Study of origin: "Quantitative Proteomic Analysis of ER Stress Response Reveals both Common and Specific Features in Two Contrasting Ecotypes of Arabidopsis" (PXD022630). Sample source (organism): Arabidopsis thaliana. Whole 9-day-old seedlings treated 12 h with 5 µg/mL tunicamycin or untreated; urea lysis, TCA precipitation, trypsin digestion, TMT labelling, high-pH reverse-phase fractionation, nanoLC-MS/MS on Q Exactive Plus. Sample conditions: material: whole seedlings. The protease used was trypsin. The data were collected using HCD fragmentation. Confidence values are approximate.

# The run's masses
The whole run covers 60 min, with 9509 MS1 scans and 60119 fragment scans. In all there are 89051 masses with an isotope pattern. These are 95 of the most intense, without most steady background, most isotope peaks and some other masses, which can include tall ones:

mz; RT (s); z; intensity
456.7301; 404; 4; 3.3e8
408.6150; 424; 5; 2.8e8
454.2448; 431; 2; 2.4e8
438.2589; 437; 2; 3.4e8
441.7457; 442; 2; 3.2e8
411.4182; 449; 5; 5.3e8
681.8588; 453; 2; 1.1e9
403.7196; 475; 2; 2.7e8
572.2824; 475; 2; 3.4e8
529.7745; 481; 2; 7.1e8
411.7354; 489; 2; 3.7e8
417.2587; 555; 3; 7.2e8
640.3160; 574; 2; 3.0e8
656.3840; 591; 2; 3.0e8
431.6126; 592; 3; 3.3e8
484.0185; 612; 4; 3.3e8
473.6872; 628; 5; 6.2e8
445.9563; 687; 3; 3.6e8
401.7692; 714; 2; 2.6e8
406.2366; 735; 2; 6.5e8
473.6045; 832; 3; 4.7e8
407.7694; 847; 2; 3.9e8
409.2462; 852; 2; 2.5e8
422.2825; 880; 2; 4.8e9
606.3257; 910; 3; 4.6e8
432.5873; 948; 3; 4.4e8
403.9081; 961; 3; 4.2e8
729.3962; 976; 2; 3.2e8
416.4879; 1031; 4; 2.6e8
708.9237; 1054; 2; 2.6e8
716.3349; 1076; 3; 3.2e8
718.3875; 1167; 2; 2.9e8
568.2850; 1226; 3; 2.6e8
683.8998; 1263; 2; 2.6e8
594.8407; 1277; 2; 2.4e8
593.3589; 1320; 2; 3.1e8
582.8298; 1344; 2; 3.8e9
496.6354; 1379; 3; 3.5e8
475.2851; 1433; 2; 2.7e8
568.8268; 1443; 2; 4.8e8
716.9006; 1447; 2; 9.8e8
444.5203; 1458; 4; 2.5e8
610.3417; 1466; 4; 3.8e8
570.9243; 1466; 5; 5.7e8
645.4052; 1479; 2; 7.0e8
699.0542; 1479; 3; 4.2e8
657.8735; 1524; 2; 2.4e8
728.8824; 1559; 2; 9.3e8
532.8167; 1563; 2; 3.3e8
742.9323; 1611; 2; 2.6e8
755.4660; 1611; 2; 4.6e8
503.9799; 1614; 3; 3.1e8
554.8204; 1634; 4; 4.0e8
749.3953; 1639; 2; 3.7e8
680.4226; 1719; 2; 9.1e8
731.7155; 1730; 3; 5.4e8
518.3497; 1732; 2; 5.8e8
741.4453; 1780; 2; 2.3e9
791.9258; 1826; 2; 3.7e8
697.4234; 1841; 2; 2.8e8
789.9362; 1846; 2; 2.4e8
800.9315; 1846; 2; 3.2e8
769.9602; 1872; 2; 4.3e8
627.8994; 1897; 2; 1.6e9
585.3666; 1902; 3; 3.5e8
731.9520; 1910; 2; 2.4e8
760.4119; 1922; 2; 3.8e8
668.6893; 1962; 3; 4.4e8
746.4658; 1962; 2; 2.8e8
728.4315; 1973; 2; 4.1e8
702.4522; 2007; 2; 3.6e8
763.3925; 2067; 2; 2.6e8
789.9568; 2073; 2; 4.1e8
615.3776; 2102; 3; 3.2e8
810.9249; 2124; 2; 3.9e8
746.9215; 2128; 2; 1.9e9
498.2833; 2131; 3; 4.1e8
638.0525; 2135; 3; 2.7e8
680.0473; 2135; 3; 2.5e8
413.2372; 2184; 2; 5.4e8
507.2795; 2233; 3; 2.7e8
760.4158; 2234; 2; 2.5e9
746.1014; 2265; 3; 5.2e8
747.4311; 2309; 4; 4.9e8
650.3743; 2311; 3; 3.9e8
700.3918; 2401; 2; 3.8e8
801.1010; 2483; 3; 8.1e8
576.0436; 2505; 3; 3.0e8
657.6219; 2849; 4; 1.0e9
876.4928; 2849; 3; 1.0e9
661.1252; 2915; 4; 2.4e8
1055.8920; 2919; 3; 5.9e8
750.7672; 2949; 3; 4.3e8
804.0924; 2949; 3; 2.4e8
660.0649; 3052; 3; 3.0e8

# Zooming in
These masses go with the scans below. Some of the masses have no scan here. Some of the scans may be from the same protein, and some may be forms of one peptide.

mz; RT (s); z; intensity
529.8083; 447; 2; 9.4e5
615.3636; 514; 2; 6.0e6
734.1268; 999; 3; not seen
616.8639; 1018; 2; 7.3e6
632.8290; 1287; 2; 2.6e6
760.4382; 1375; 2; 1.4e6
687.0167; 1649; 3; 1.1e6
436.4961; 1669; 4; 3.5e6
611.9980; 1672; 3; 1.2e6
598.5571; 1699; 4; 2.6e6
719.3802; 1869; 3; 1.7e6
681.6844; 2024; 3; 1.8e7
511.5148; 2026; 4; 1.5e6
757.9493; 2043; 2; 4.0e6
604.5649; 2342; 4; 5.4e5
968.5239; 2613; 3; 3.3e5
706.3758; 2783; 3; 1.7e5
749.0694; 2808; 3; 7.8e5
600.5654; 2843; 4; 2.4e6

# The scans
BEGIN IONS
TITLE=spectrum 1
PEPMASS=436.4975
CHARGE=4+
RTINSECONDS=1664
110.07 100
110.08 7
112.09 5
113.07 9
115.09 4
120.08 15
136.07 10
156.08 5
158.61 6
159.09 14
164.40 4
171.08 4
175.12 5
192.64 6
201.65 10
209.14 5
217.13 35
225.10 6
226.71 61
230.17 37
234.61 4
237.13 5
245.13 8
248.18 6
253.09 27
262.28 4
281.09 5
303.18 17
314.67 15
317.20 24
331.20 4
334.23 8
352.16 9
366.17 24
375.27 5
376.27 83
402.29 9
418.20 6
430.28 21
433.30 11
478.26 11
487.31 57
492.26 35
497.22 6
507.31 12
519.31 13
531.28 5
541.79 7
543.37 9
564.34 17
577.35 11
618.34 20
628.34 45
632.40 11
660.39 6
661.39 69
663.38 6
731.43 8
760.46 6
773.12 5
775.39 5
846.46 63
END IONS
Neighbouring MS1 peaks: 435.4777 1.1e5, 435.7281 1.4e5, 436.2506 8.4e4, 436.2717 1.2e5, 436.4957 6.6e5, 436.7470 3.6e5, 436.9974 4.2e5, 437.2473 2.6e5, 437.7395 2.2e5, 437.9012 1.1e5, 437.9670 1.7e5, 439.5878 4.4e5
Peaks accounted for:
376.27: y1
507.31: y2
564.34: y3
661.39: y4
760.46: y5
317.20: b1
430.28: b2
487.31: b3
618.34: b4
731.43: b5
846.46: b6
492.26: b7^2
541.79: b8^2
402.29: a2
209.14: HV-CO internal
217.13: MI-CO internal
225.10: DH-CO internal
237.13: HV internal
245.13: MI internal
253.09: DH internal
352.16: DHV internal
366.17: IDH internal
497.22: MIDH internal
110.07: immonium H
230.17: intact tag
Best match: (+229.16)-SIGMIDHVPGMK(+229.16) - very strong

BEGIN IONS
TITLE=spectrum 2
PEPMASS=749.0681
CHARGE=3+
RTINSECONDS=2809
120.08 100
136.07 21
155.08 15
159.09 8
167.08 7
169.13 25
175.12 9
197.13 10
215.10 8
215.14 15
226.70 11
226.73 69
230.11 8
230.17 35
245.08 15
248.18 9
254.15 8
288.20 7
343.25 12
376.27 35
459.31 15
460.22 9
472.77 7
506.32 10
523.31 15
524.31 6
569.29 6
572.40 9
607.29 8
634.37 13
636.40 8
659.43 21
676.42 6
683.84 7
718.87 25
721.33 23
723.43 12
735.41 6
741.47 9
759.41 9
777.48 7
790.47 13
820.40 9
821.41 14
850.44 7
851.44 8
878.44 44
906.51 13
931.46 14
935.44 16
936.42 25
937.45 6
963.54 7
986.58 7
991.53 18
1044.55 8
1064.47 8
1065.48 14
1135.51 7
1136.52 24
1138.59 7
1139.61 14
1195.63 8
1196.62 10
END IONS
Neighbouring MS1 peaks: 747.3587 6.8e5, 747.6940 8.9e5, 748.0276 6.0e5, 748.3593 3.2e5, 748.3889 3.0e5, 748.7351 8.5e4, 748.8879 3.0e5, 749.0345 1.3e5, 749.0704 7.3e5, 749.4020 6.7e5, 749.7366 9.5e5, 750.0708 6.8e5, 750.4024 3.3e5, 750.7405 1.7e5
Peaks accounted for:
376.27: y1
523.31: y2
636.40: y3
723.43: y4
343.25: b1
506.32: b2
634.37: b3
878.44: b5
991.53: b6
1138.59: b7
1195.63: b8
459.31: y2-CH4SO
572.40: y3-CH4SO
659.43: y4-CH4SO
790.47: y5-CH4SO
986.58: y7-CH4SO
850.44: a5
963.54: a6
254.15: GPV internal
120.08: immonium F
136.07: immonium Y
230.17: intact tag
524.31: y2 13C
851.44: a5 13C
1196.62: b8 13C
Best match: (+229.16)-IYQDEIFGPVMSLM(+15.99)K(+229.16) - very strong

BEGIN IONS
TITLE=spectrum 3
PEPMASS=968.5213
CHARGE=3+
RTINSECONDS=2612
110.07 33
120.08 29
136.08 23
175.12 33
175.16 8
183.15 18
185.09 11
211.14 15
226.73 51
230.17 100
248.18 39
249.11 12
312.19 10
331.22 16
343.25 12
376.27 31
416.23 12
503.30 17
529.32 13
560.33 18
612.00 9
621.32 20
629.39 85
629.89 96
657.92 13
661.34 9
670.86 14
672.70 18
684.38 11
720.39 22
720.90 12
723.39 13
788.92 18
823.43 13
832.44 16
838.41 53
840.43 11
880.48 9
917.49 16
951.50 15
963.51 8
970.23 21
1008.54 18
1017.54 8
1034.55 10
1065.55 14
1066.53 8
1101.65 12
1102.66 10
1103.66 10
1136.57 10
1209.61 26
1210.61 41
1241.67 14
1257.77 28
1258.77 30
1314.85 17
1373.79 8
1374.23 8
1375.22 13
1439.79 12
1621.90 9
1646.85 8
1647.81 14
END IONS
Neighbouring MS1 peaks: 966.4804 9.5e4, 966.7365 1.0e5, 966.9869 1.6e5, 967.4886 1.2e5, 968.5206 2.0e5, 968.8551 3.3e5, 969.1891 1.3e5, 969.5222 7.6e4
Peaks accounted for:
175.12: y1
1257.77: y9
629.39: y9^2
331.22: b1
503.30: b3
560.33: b4
723.39: b5
838.41: b6
951.50: b7
1065.55: b8
1136.57: b9
120.08: immonium F
136.08: immonium Y
230.17: intact tag
629.89: y9^2 13C
1258.77: y9 13C
Best match: (+229.16)-TTAGYDLNAFTFDPIK(+229.16)ESIVSR - strong

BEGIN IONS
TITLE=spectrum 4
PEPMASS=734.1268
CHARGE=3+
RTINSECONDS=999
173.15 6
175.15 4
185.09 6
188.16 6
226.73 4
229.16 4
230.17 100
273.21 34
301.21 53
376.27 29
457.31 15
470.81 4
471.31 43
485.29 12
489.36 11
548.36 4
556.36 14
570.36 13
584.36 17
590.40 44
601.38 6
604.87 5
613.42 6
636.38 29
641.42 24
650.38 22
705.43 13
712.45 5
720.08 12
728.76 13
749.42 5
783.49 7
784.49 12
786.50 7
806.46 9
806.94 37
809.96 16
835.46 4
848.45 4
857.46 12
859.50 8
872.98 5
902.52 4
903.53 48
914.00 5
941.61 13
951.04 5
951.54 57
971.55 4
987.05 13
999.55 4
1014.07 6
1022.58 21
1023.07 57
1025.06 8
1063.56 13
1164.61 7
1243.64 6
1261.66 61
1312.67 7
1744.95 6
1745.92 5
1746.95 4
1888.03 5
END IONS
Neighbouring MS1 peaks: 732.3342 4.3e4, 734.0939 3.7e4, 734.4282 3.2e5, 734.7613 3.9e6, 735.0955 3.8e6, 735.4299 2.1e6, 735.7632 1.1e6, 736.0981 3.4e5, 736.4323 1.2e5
Peaks accounted for: none
Best match: unidentified

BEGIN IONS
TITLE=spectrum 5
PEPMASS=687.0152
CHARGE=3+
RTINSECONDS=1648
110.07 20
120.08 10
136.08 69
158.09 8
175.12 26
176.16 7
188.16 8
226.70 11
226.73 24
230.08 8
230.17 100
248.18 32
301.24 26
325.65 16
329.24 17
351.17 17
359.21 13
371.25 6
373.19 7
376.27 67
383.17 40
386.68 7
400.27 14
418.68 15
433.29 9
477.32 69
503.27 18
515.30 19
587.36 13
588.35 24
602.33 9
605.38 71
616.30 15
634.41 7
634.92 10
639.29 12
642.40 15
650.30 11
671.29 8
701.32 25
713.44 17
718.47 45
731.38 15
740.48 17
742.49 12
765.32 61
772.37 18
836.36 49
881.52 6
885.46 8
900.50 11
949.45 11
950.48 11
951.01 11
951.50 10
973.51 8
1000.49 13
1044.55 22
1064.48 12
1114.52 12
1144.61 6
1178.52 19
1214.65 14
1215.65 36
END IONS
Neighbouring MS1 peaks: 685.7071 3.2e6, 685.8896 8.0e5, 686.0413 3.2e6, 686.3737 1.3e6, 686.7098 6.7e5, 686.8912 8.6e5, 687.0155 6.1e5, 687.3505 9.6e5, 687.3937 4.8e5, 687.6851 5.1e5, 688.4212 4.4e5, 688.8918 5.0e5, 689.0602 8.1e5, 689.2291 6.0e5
Peaks accounted for:
376.27: y1
477.32: y2
605.38: y3
718.47: y4
881.52: y5
359.21: b1
503.27: b3
650.30: b4
765.32: b5
836.36: b6
949.45: b7
1064.48: b8
1178.52: b9
587.36: y3-H2O
588.35: y3-NH3
701.32: b5-CH4SO
772.37: b6-CH4SO
885.46: b7-CH4SO
1114.52: b9-CH4SO
230.08: DN internal
136.08: immonium Y
230.17: intact tag
Best match: (+229.16)-ESGM(+15.99)DALDNYLQTK(+229.16) - very strong

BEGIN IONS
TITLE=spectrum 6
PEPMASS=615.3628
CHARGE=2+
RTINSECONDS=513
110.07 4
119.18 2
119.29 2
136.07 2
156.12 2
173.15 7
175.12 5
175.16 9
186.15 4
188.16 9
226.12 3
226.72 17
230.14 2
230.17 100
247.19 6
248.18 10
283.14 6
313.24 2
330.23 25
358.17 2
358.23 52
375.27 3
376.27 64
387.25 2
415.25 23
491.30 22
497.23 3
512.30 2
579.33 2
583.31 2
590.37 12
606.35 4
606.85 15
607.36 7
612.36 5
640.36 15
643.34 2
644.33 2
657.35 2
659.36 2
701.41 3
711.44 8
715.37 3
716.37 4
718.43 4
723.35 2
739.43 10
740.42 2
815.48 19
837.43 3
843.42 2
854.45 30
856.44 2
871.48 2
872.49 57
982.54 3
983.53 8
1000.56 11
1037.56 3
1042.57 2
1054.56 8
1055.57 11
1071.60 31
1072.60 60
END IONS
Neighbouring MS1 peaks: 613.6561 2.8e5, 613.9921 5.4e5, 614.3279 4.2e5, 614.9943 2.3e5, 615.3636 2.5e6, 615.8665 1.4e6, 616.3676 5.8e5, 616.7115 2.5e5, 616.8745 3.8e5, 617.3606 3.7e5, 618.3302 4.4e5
Peaks accounted for:
376.27: y1
491.30: y2
590.37: y3
718.43: y4
815.48: y5
872.49: y6
358.23: b1
415.25: b2
512.30: b3
640.36: b4
739.43: b5
854.45: b6
837.43: b6-NH3
330.23: a1
387.25: a2
612.36: a4
711.44: a5
606.35: precursor-H2O^2
606.85: precursor-NH3^2
226.12: PQ internal
283.14: GPQ internal
230.17: intact tag
607.36: precursor-NH3^2 13C
740.42: b5 13C
Best match: (+229.16)-QGPQVDK(+229.16) - very strong

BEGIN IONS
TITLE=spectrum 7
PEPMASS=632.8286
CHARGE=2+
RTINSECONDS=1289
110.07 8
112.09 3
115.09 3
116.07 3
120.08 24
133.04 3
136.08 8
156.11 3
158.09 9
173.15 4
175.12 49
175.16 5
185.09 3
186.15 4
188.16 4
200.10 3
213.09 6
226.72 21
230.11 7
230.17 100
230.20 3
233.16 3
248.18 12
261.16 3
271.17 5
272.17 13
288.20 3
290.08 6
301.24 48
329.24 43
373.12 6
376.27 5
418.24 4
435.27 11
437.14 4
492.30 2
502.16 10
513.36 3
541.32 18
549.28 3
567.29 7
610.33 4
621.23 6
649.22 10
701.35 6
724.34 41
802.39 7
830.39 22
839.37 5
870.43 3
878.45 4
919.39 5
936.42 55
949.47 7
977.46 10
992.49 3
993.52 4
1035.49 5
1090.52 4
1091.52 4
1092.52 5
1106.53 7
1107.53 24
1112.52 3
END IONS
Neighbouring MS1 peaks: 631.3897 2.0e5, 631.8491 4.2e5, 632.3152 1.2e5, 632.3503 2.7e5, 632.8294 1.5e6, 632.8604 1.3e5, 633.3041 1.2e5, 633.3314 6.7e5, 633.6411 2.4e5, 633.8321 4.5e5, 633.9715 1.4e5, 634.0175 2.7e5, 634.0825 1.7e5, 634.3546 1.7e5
Peaks accounted for:
175.12: y1
288.20: y2
435.27: y3
724.34: y5
839.37: y6
936.42: y7
329.24: b1
541.32: b3
701.35: b4
830.39: b5
977.46: b6
158.09: y1-NH3
271.17: y2-NH3
418.24: y3-NH3
919.39: y7-NH3
301.24: a1
802.39: a5
949.47: a6
185.09: PD-CO internal
213.09: PD internal
233.16: FI-CO internal
261.16: FI internal
290.08: C(+57.02)E internal
373.12: PDC(+57.02) internal
437.14: C(+57.02)EF internal
502.16: PDC(+57.02)E internal
649.22: PDC(+57.02)EF internal
112.09: immonium R-NH3
120.08: immonium F
133.04: immonium C(cam)
230.17: intact tag
Best match: (+229.16)-VPDC(+57.02)EFIR - very strong

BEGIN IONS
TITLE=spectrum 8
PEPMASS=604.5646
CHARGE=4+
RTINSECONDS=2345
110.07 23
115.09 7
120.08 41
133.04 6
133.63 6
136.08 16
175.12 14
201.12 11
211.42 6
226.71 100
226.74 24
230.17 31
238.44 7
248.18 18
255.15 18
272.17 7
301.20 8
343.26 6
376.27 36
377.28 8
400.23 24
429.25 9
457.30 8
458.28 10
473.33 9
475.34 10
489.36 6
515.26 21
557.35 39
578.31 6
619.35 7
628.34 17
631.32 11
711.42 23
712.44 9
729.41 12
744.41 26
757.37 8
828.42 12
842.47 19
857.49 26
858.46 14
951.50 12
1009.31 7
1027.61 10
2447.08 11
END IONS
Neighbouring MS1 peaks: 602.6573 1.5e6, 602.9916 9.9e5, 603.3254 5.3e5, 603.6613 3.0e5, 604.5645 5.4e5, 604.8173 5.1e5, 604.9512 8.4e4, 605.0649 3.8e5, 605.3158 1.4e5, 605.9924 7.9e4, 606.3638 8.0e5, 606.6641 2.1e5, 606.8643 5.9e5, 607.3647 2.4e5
Peaks accounted for:
175.12: y1
272.17: y2
400.23: y4
515.26: y5
628.34: y6
828.42: y8
458.28: b2
557.35: b3
711.42: b5
842.47: b6
255.15: y2-NH3
230.17: intact tag
Best match: (+229.16)-EVVPGMIVTGM(+15.99)EVAEIDGAPR - weak; alternatively (+229.16)-EVVPGM(+15.99)IVTGMEVAEIDGAPR - weak

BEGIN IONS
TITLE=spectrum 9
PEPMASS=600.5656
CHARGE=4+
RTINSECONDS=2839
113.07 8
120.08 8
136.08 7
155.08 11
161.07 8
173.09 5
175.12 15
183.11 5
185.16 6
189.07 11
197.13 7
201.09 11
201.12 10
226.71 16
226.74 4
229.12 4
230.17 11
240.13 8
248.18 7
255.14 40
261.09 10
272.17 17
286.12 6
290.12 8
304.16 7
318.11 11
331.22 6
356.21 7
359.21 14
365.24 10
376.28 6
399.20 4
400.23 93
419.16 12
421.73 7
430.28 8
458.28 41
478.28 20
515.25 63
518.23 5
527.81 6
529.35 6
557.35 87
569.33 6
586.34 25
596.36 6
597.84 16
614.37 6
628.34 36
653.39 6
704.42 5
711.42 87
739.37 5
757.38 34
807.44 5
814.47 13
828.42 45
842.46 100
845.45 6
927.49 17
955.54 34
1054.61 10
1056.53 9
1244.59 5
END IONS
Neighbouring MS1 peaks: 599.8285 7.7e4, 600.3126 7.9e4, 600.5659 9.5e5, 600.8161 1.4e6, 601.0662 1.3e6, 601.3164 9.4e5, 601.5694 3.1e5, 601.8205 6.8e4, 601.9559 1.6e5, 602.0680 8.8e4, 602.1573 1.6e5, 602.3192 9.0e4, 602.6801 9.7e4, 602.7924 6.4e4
Peaks accounted for:
175.12: y1
272.17: y2
400.23: y4
515.25: y5
628.34: y6
757.38: y7
828.42: y8
927.49: y9
1056.53: y10
1244.59: y12
359.21: b1
458.28: b2
557.35: b3
711.42: b5
842.46: b6
955.54: b7
1054.61: b8
255.14: y2-NH3
739.37: y7-H2O
331.22: a1
430.28: a2
529.35: a3
814.47: a6
155.08: PG internal
161.07: GM-CO internal
173.09: AE-CO internal
183.11: VT-H2O internal
189.07: GM internal
197.13: VP internal
201.09: AE internal
201.12: VT internal
229.12: EV internal
261.09: ME internal
286.12: PGM internal
290.12: TGM internal
318.11: GME internal
399.20: PGMI internal
419.16: TGME internal
230.17: intact tag
Best match: (+229.16)-EVVPGMIVTGMEVAEIDGAPR - very strong

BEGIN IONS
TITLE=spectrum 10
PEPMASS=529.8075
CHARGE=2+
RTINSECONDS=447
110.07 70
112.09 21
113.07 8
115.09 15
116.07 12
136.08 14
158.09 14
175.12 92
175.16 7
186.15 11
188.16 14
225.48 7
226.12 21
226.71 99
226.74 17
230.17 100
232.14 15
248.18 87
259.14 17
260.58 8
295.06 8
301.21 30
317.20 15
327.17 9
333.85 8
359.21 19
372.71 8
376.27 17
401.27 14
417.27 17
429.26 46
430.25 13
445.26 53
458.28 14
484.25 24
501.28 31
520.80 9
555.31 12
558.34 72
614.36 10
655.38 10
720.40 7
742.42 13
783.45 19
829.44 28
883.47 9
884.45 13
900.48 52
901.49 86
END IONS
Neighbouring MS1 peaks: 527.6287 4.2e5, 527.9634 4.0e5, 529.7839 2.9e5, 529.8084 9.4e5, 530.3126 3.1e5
Peaks accounted for:
175.12: y1
501.28: y4
614.36: y5
742.42: y6
317.20: b1
445.26: b2
558.34: b3
655.38: b4
783.45: b5
158.09: y1-NH3
259.14: y2-NH3
484.25: y4-NH3
417.27: a2
520.80: precursor-H2O^2
327.17: PQT internal
112.09: immonium R-NH3
230.17: intact tag
Best match: (+229.16)-SQLPQTR - strong

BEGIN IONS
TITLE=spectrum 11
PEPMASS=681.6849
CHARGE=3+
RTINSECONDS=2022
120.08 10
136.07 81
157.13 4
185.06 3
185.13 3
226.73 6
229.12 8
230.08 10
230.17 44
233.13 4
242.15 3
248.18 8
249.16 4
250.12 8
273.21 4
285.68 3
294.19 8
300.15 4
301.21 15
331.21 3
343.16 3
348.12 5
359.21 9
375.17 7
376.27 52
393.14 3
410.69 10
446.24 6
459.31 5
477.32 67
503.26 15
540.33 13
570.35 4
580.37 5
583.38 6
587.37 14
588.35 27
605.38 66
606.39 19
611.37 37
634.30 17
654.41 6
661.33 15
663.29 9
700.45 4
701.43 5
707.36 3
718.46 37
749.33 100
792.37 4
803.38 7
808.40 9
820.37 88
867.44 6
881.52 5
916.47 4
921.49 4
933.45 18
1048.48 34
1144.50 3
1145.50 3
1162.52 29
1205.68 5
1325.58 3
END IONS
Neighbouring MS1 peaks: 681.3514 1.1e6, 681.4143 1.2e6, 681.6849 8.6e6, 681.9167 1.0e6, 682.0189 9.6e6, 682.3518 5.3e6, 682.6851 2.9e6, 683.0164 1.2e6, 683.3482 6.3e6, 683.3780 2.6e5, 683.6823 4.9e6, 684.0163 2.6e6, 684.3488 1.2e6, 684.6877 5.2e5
Compared with scan 5, the neutral mass is about 15.99 Da lighter. Shared peaks include scan 5's b1, b3, y1, y2, y3, y4 and y5. Moved by the same mass: scan 5's b4 to 634.30, b5 to 749.33, b6 to 820.37, b7 to 933.45, b8 to 1048.48.
Peaks accounted for:
376.27: y1
477.32: y2
605.38: y3
718.46: y4
881.52: y5
359.21: b1
446.24: b2
503.26: b3
634.30: b4
749.33: b5
820.37: b6
933.45: b7
1048.48: b8
1162.52: b9
1325.58: b10
459.31: y2-H2O
587.37: y3-H2O
588.35: y3-NH3
294.19: y3-H2O^2
700.45: y4-H2O
701.43: y4-NH3
1205.68: y8-H2O
1144.50: b9-H2O
331.21: a1
792.37: a6
157.13: AL-CO internal
185.13: AL internal
229.12: LD internal
230.08: DN internal
242.15: LQ internal
300.15: DAL internal
343.16: LDN internal
393.14: DNY internal
136.07: immonium Y
230.17: intact tag
606.39: y3 13C
1145.50: b9-H2O 13C
Best match: (+229.16)-ESGMDALDNYLQTK(+229.16) - very strong

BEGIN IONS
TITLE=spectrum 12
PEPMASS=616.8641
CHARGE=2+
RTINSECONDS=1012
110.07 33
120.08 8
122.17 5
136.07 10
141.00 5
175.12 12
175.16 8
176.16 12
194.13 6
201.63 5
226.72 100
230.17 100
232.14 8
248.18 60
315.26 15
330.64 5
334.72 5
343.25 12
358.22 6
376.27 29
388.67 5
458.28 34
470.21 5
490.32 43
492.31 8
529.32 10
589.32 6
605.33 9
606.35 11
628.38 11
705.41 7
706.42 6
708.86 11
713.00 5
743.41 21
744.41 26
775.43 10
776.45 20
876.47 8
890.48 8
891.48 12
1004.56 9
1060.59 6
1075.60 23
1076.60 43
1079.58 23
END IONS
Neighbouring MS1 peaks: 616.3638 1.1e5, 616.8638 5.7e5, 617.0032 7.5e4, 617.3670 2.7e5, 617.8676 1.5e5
Peaks accounted for:
376.27: y1
490.32: y3
890.48: y7
343.25: b1
458.28: b2
529.32: b3
628.38: b4
743.41: b5
315.26: a1
230.17: intact tag
Best match: (+229.16)-LDAVDGGK(+229.16) - very strong

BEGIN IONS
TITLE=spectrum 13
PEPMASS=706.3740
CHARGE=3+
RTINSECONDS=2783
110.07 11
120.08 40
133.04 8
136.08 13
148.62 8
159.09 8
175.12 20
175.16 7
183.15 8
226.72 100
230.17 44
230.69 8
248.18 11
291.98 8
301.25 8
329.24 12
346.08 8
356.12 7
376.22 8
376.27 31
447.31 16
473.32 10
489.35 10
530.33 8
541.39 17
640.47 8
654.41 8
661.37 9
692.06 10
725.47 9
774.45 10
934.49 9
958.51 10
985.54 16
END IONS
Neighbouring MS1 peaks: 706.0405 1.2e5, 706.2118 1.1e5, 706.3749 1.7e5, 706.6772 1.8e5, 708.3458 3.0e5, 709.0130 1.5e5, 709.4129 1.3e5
Peaks accounted for:
175.12: y1
530.33: y4
661.37: y5
774.45: y6
934.49: y7
329.24: b1
541.39: b3
985.54: b7
301.25: a1
133.04: immonium C(cam)
230.17: intact tag
Best match: (+229.16)-VLVVDDDPTC(+57.02)LMILER - very strong

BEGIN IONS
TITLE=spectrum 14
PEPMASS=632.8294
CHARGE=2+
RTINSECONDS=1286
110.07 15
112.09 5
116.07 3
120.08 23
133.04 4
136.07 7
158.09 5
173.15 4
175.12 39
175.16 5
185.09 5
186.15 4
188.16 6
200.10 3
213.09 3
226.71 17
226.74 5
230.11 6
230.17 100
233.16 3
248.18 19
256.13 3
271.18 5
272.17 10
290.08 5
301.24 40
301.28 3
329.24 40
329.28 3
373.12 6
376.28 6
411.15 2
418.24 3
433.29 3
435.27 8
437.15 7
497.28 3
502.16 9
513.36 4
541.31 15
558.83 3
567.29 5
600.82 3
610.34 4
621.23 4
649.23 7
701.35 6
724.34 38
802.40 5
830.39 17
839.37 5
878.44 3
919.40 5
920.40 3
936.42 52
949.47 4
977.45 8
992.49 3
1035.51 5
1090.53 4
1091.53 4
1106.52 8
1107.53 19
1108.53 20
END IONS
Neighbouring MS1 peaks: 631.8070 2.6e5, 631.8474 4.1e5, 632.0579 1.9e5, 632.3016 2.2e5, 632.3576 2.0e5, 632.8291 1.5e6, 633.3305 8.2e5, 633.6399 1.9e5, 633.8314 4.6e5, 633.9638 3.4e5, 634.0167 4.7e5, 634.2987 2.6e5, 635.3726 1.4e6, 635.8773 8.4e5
The same precursor as scan 7 and at about the same time. Shared peaks include that scan's b4, b5, b6, y1, y3, y5, y6 and y7.
Peaks accounted for:
175.12: y1
435.27: y3
724.34: y5
839.37: y6
936.42: y7
329.24: b1
541.31: b3
701.35: b4
830.39: b5
977.45: b6
1090.53: b7
158.09: y1-NH3
271.18: y2-NH3
418.24: y3-NH3
301.24: a1
802.40: a5
949.47: a6
185.09: PD-CO internal
213.09: PD internal
290.08: C(+57.02)E internal
373.12: PDC(+57.02) internal
437.15: C(+57.02)EF internal
502.16: PDC(+57.02)E internal
649.23: PDC(+57.02)EF internal
112.09: immonium R-NH3
120.08: immonium F
133.04: immonium C(cam)
230.17: intact tag
1091.53: b7 13C
Best match: (+229.16)-VPDC(+57.02)EFIR - very strong

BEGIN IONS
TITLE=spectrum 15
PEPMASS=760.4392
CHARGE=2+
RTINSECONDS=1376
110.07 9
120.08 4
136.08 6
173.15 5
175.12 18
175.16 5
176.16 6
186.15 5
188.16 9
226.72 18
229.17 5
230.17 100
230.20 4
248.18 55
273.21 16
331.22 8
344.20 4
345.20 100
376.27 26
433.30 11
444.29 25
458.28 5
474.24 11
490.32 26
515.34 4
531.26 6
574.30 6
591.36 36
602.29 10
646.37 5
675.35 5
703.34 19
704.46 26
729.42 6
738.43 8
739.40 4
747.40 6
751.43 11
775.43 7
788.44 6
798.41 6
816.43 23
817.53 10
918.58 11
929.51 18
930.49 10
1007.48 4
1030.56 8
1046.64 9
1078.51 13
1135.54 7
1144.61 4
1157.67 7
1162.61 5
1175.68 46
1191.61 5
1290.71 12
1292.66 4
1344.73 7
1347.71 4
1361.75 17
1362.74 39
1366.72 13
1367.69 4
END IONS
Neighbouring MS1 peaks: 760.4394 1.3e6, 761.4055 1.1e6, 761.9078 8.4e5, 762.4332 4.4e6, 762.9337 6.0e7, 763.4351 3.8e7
Peaks accounted for:
376.27: y1
433.30: y2
490.32: y3
591.36: y4
704.46: y5
817.53: y6
918.58: y7
1046.64: y9
1175.68: y10
345.20: b1
474.24: b2
531.26: b3
602.29: b4
703.34: b5
816.43: b6
929.51: b7
1030.56: b8
1144.61: b10
1157.67: y10-H2O
798.41: b6-H2O
574.30: a4
675.35: a5
788.44: a6
751.43: precursor-H2O^2
230.17: intact tag
Best match: (+229.16)-N(+0.98)EGATLLTGGK(+229.16) - very strong

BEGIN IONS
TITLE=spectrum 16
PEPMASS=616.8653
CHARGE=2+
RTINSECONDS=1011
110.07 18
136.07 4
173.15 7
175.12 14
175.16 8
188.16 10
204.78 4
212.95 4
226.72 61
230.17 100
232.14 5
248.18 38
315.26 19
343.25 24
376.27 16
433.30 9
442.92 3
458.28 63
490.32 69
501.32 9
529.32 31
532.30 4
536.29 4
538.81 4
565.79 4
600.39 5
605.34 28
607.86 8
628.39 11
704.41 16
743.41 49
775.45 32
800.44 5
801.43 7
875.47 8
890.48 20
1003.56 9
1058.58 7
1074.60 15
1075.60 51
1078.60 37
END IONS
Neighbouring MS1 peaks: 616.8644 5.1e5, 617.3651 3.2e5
Same precursor as scan 12 and at about the same time. Recurring here: scan 12's b1, b2, b3, b4, b5, y1, y3 and y7.
Peaks accounted for:
376.27: y1
433.30: y2
490.32: y3
605.34: y4
704.41: y5
775.45: y6
890.48: y7
343.25: b1
458.28: b2
529.32: b3
628.39: b4
743.41: b5
800.44: b6
315.26: a1
501.32: a3
600.39: a4
607.86: precursor-H2O^2
230.17: intact tag
Best match: (+229.16)-LDAVDGGK(+229.16) - very strong

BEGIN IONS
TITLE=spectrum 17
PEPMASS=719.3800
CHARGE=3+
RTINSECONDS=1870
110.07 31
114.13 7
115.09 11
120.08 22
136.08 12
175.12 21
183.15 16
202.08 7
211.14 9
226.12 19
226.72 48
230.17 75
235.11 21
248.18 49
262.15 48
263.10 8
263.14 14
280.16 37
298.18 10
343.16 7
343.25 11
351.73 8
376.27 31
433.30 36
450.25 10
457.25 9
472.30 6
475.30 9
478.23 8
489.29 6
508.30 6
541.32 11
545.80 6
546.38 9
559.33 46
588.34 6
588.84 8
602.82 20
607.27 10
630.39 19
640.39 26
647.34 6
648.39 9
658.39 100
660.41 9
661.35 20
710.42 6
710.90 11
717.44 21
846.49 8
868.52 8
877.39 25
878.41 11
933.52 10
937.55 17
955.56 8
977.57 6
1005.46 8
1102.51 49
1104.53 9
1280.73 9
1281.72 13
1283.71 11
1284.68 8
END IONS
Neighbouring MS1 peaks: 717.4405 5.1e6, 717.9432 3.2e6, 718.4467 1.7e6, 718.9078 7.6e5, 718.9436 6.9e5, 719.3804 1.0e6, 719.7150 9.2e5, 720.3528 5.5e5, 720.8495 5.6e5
Peaks accounted for:
175.12: y1
262.15: y2
478.23: y4
607.27: y5
877.39: y8
1005.46: y9
1102.51: y10
472.30: b2
559.33: b3
658.39: b4
868.52: b6
955.56: b7
541.32: b3-H2O
640.39: b4-H2O
937.55: b7-H2O
630.39: a4
280.16: PIS-H2O internal
298.18: PIS internal
343.16: NVE internal
230.17: intact tag
878.41: y8 13C
Best match: (+229.16)-ELSVPISVPQGNVETDSR - very strong

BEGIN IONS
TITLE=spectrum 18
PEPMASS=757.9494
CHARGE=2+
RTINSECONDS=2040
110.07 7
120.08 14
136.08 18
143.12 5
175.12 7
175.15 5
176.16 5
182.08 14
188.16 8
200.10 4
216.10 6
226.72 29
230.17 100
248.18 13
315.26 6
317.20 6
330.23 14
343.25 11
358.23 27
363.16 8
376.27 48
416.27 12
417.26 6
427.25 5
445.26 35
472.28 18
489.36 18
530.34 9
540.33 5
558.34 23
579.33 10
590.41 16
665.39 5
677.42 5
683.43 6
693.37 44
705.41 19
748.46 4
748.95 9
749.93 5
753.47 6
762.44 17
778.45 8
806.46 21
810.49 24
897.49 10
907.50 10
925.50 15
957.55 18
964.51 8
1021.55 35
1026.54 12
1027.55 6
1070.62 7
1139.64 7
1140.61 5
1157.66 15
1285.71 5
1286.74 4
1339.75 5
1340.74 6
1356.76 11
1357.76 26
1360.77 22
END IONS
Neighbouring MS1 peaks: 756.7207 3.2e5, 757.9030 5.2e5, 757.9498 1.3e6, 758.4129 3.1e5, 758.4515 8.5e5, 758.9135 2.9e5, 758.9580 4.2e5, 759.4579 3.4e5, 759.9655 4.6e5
Peaks accounted for:
376.27: y1
489.36: y2
590.41: y3
753.47: y4
810.49: y5
957.55: y6
1070.62: y7
1157.66: y8
579.33: y8^2
358.23: b1
445.26: b2
558.34: b3
705.41: b4
762.44: b5
925.50: b6
1026.54: b7
1139.64: b8
427.25: b2-H2O
540.33: b3-H2O
330.23: a1
417.26: a2
530.34: a3
677.42: a4
897.49: a6
748.95: precursor-H2O^2
120.08: immonium F
136.08: immonium Y
230.17: intact tag
1027.55: b7 13C
Best match: (+229.16)-QSLFGYTLK(+229.16) - very strong

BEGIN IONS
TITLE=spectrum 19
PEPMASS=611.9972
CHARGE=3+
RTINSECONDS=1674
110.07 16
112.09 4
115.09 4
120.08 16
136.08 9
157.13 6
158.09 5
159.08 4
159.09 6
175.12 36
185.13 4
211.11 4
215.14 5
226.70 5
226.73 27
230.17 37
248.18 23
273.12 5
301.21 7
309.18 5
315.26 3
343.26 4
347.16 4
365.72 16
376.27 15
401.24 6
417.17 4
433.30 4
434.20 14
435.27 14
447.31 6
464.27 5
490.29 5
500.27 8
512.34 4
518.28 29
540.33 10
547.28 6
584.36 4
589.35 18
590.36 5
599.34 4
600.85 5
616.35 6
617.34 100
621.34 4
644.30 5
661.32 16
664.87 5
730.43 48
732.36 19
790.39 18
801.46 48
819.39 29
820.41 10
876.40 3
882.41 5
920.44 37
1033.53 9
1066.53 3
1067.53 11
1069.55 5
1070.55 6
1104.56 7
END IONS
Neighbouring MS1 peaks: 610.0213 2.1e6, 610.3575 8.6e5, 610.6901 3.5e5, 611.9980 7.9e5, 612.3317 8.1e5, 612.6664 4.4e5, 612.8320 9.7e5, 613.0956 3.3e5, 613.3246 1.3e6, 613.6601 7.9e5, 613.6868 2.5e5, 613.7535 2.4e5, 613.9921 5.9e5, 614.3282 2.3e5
Peaks accounted for:
175.12: y1
347.16: y3
434.20: y4
547.28: y5
661.32: y6
732.36: y7
819.39: y8
920.44: y9
1033.53: y10
1104.56: y11
518.28: b4
617.34: b5
730.43: b6
801.46: b7
158.09: y1-NH3
273.12: y2-NH3
417.17: y4-NH3
644.30: y6-NH3
599.34: b5-H2O
490.29: a4
589.35: a5
157.13: LA-CO internal
159.08: SA internal
185.13: LA internal
215.14: LT internal
112.09: immonium R-NH3
230.17: intact tag
590.36: a5 13C
820.41: y8 13C
Best match: (+229.16)-GSGSVLALTSANLSGDR - very strong

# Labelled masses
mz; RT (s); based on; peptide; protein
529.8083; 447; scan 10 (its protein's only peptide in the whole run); (+229.16)-SQLPQTR; PA200 (rests on one peptide)
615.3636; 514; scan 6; (+229.16)-QGPQVDK(+229.16); ALDH2C4
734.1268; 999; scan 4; unknown; -
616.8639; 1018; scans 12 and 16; (+229.16)-LDAVDGGK(+229.16); ALDH2C4
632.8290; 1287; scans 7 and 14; (+229.16)-VPDC(+57.02)EFIR; MUP24.1
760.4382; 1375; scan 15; (+229.16)-N(+0.98)EGATLLTGGK(+229.16); ALDH2C4
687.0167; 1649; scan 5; (+229.16)-ESGM(+15.99)DALDNYLQTK(+229.16); ALDH2C4
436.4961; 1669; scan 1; (+229.16)-SIGMIDHVPGMK(+229.16); THI1
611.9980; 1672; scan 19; (+229.16)-GSGSVLALTSANLSGDR; MUP24.1
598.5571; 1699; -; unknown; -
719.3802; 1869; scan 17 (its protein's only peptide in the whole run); (+229.16)-ELSVPISVPQGNVETDSR; At5g63260 (rests on one peptide)
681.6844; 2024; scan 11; (+229.16)-ESGMDALDNYLQTK(+229.16); ALDH2C4
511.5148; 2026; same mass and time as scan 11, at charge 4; (+229.16)-ESGMDALDNYLQTK(+229.16); ALDH2C4
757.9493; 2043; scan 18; (+229.16)-QSLFGYTLK(+229.16); ALDH2C4
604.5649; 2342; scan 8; (+229.16)-EVVPGMIVTGM(+15.99)EVAEIDGAPR (site uncertain); THI1
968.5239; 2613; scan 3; (+229.16)-TTAGYDLNAFTFDPIK(+229.16)ESIVSR; THI1
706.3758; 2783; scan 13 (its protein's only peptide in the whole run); (+229.16)-VLVVDDDPTC(+57.02)LMILER; ARR1 (or a close relative) (rests on one peptide)
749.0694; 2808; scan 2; (+229.16)-IYQDEIFGPVMSLM(+15.99)K(+229.16); ALDH2C4
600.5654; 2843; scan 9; (+229.16)-EVVPGMIVTGMEVAEIDGAPR; THI1

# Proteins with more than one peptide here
- Scans 1, 3, 8 and 9: 3 peptides of Thiamine thiazole synthase, chloroplastic (THI1, Q38814). These scans cover residues 47-68, 247-258 and 275-295 of its 349 residues.
- Scans 2, 5, 6, 11, 12, 15, 16 and 18: 6 peptides of Aldehyde dehydrogenase family 2 member C4 (ALDH2C4, Q56YU0). These scans cover residues 104-111, 148-156, 341-347, 362-372, 395-409 and 476-489 of its 501 residues.
- Scans 7, 14 and 19: 2 peptides of Threonylcarbamoyl-AMP synthase (MUP24.1, F4K0E6). These scans cover residues 183-190 and 195-211 of its 288 residues.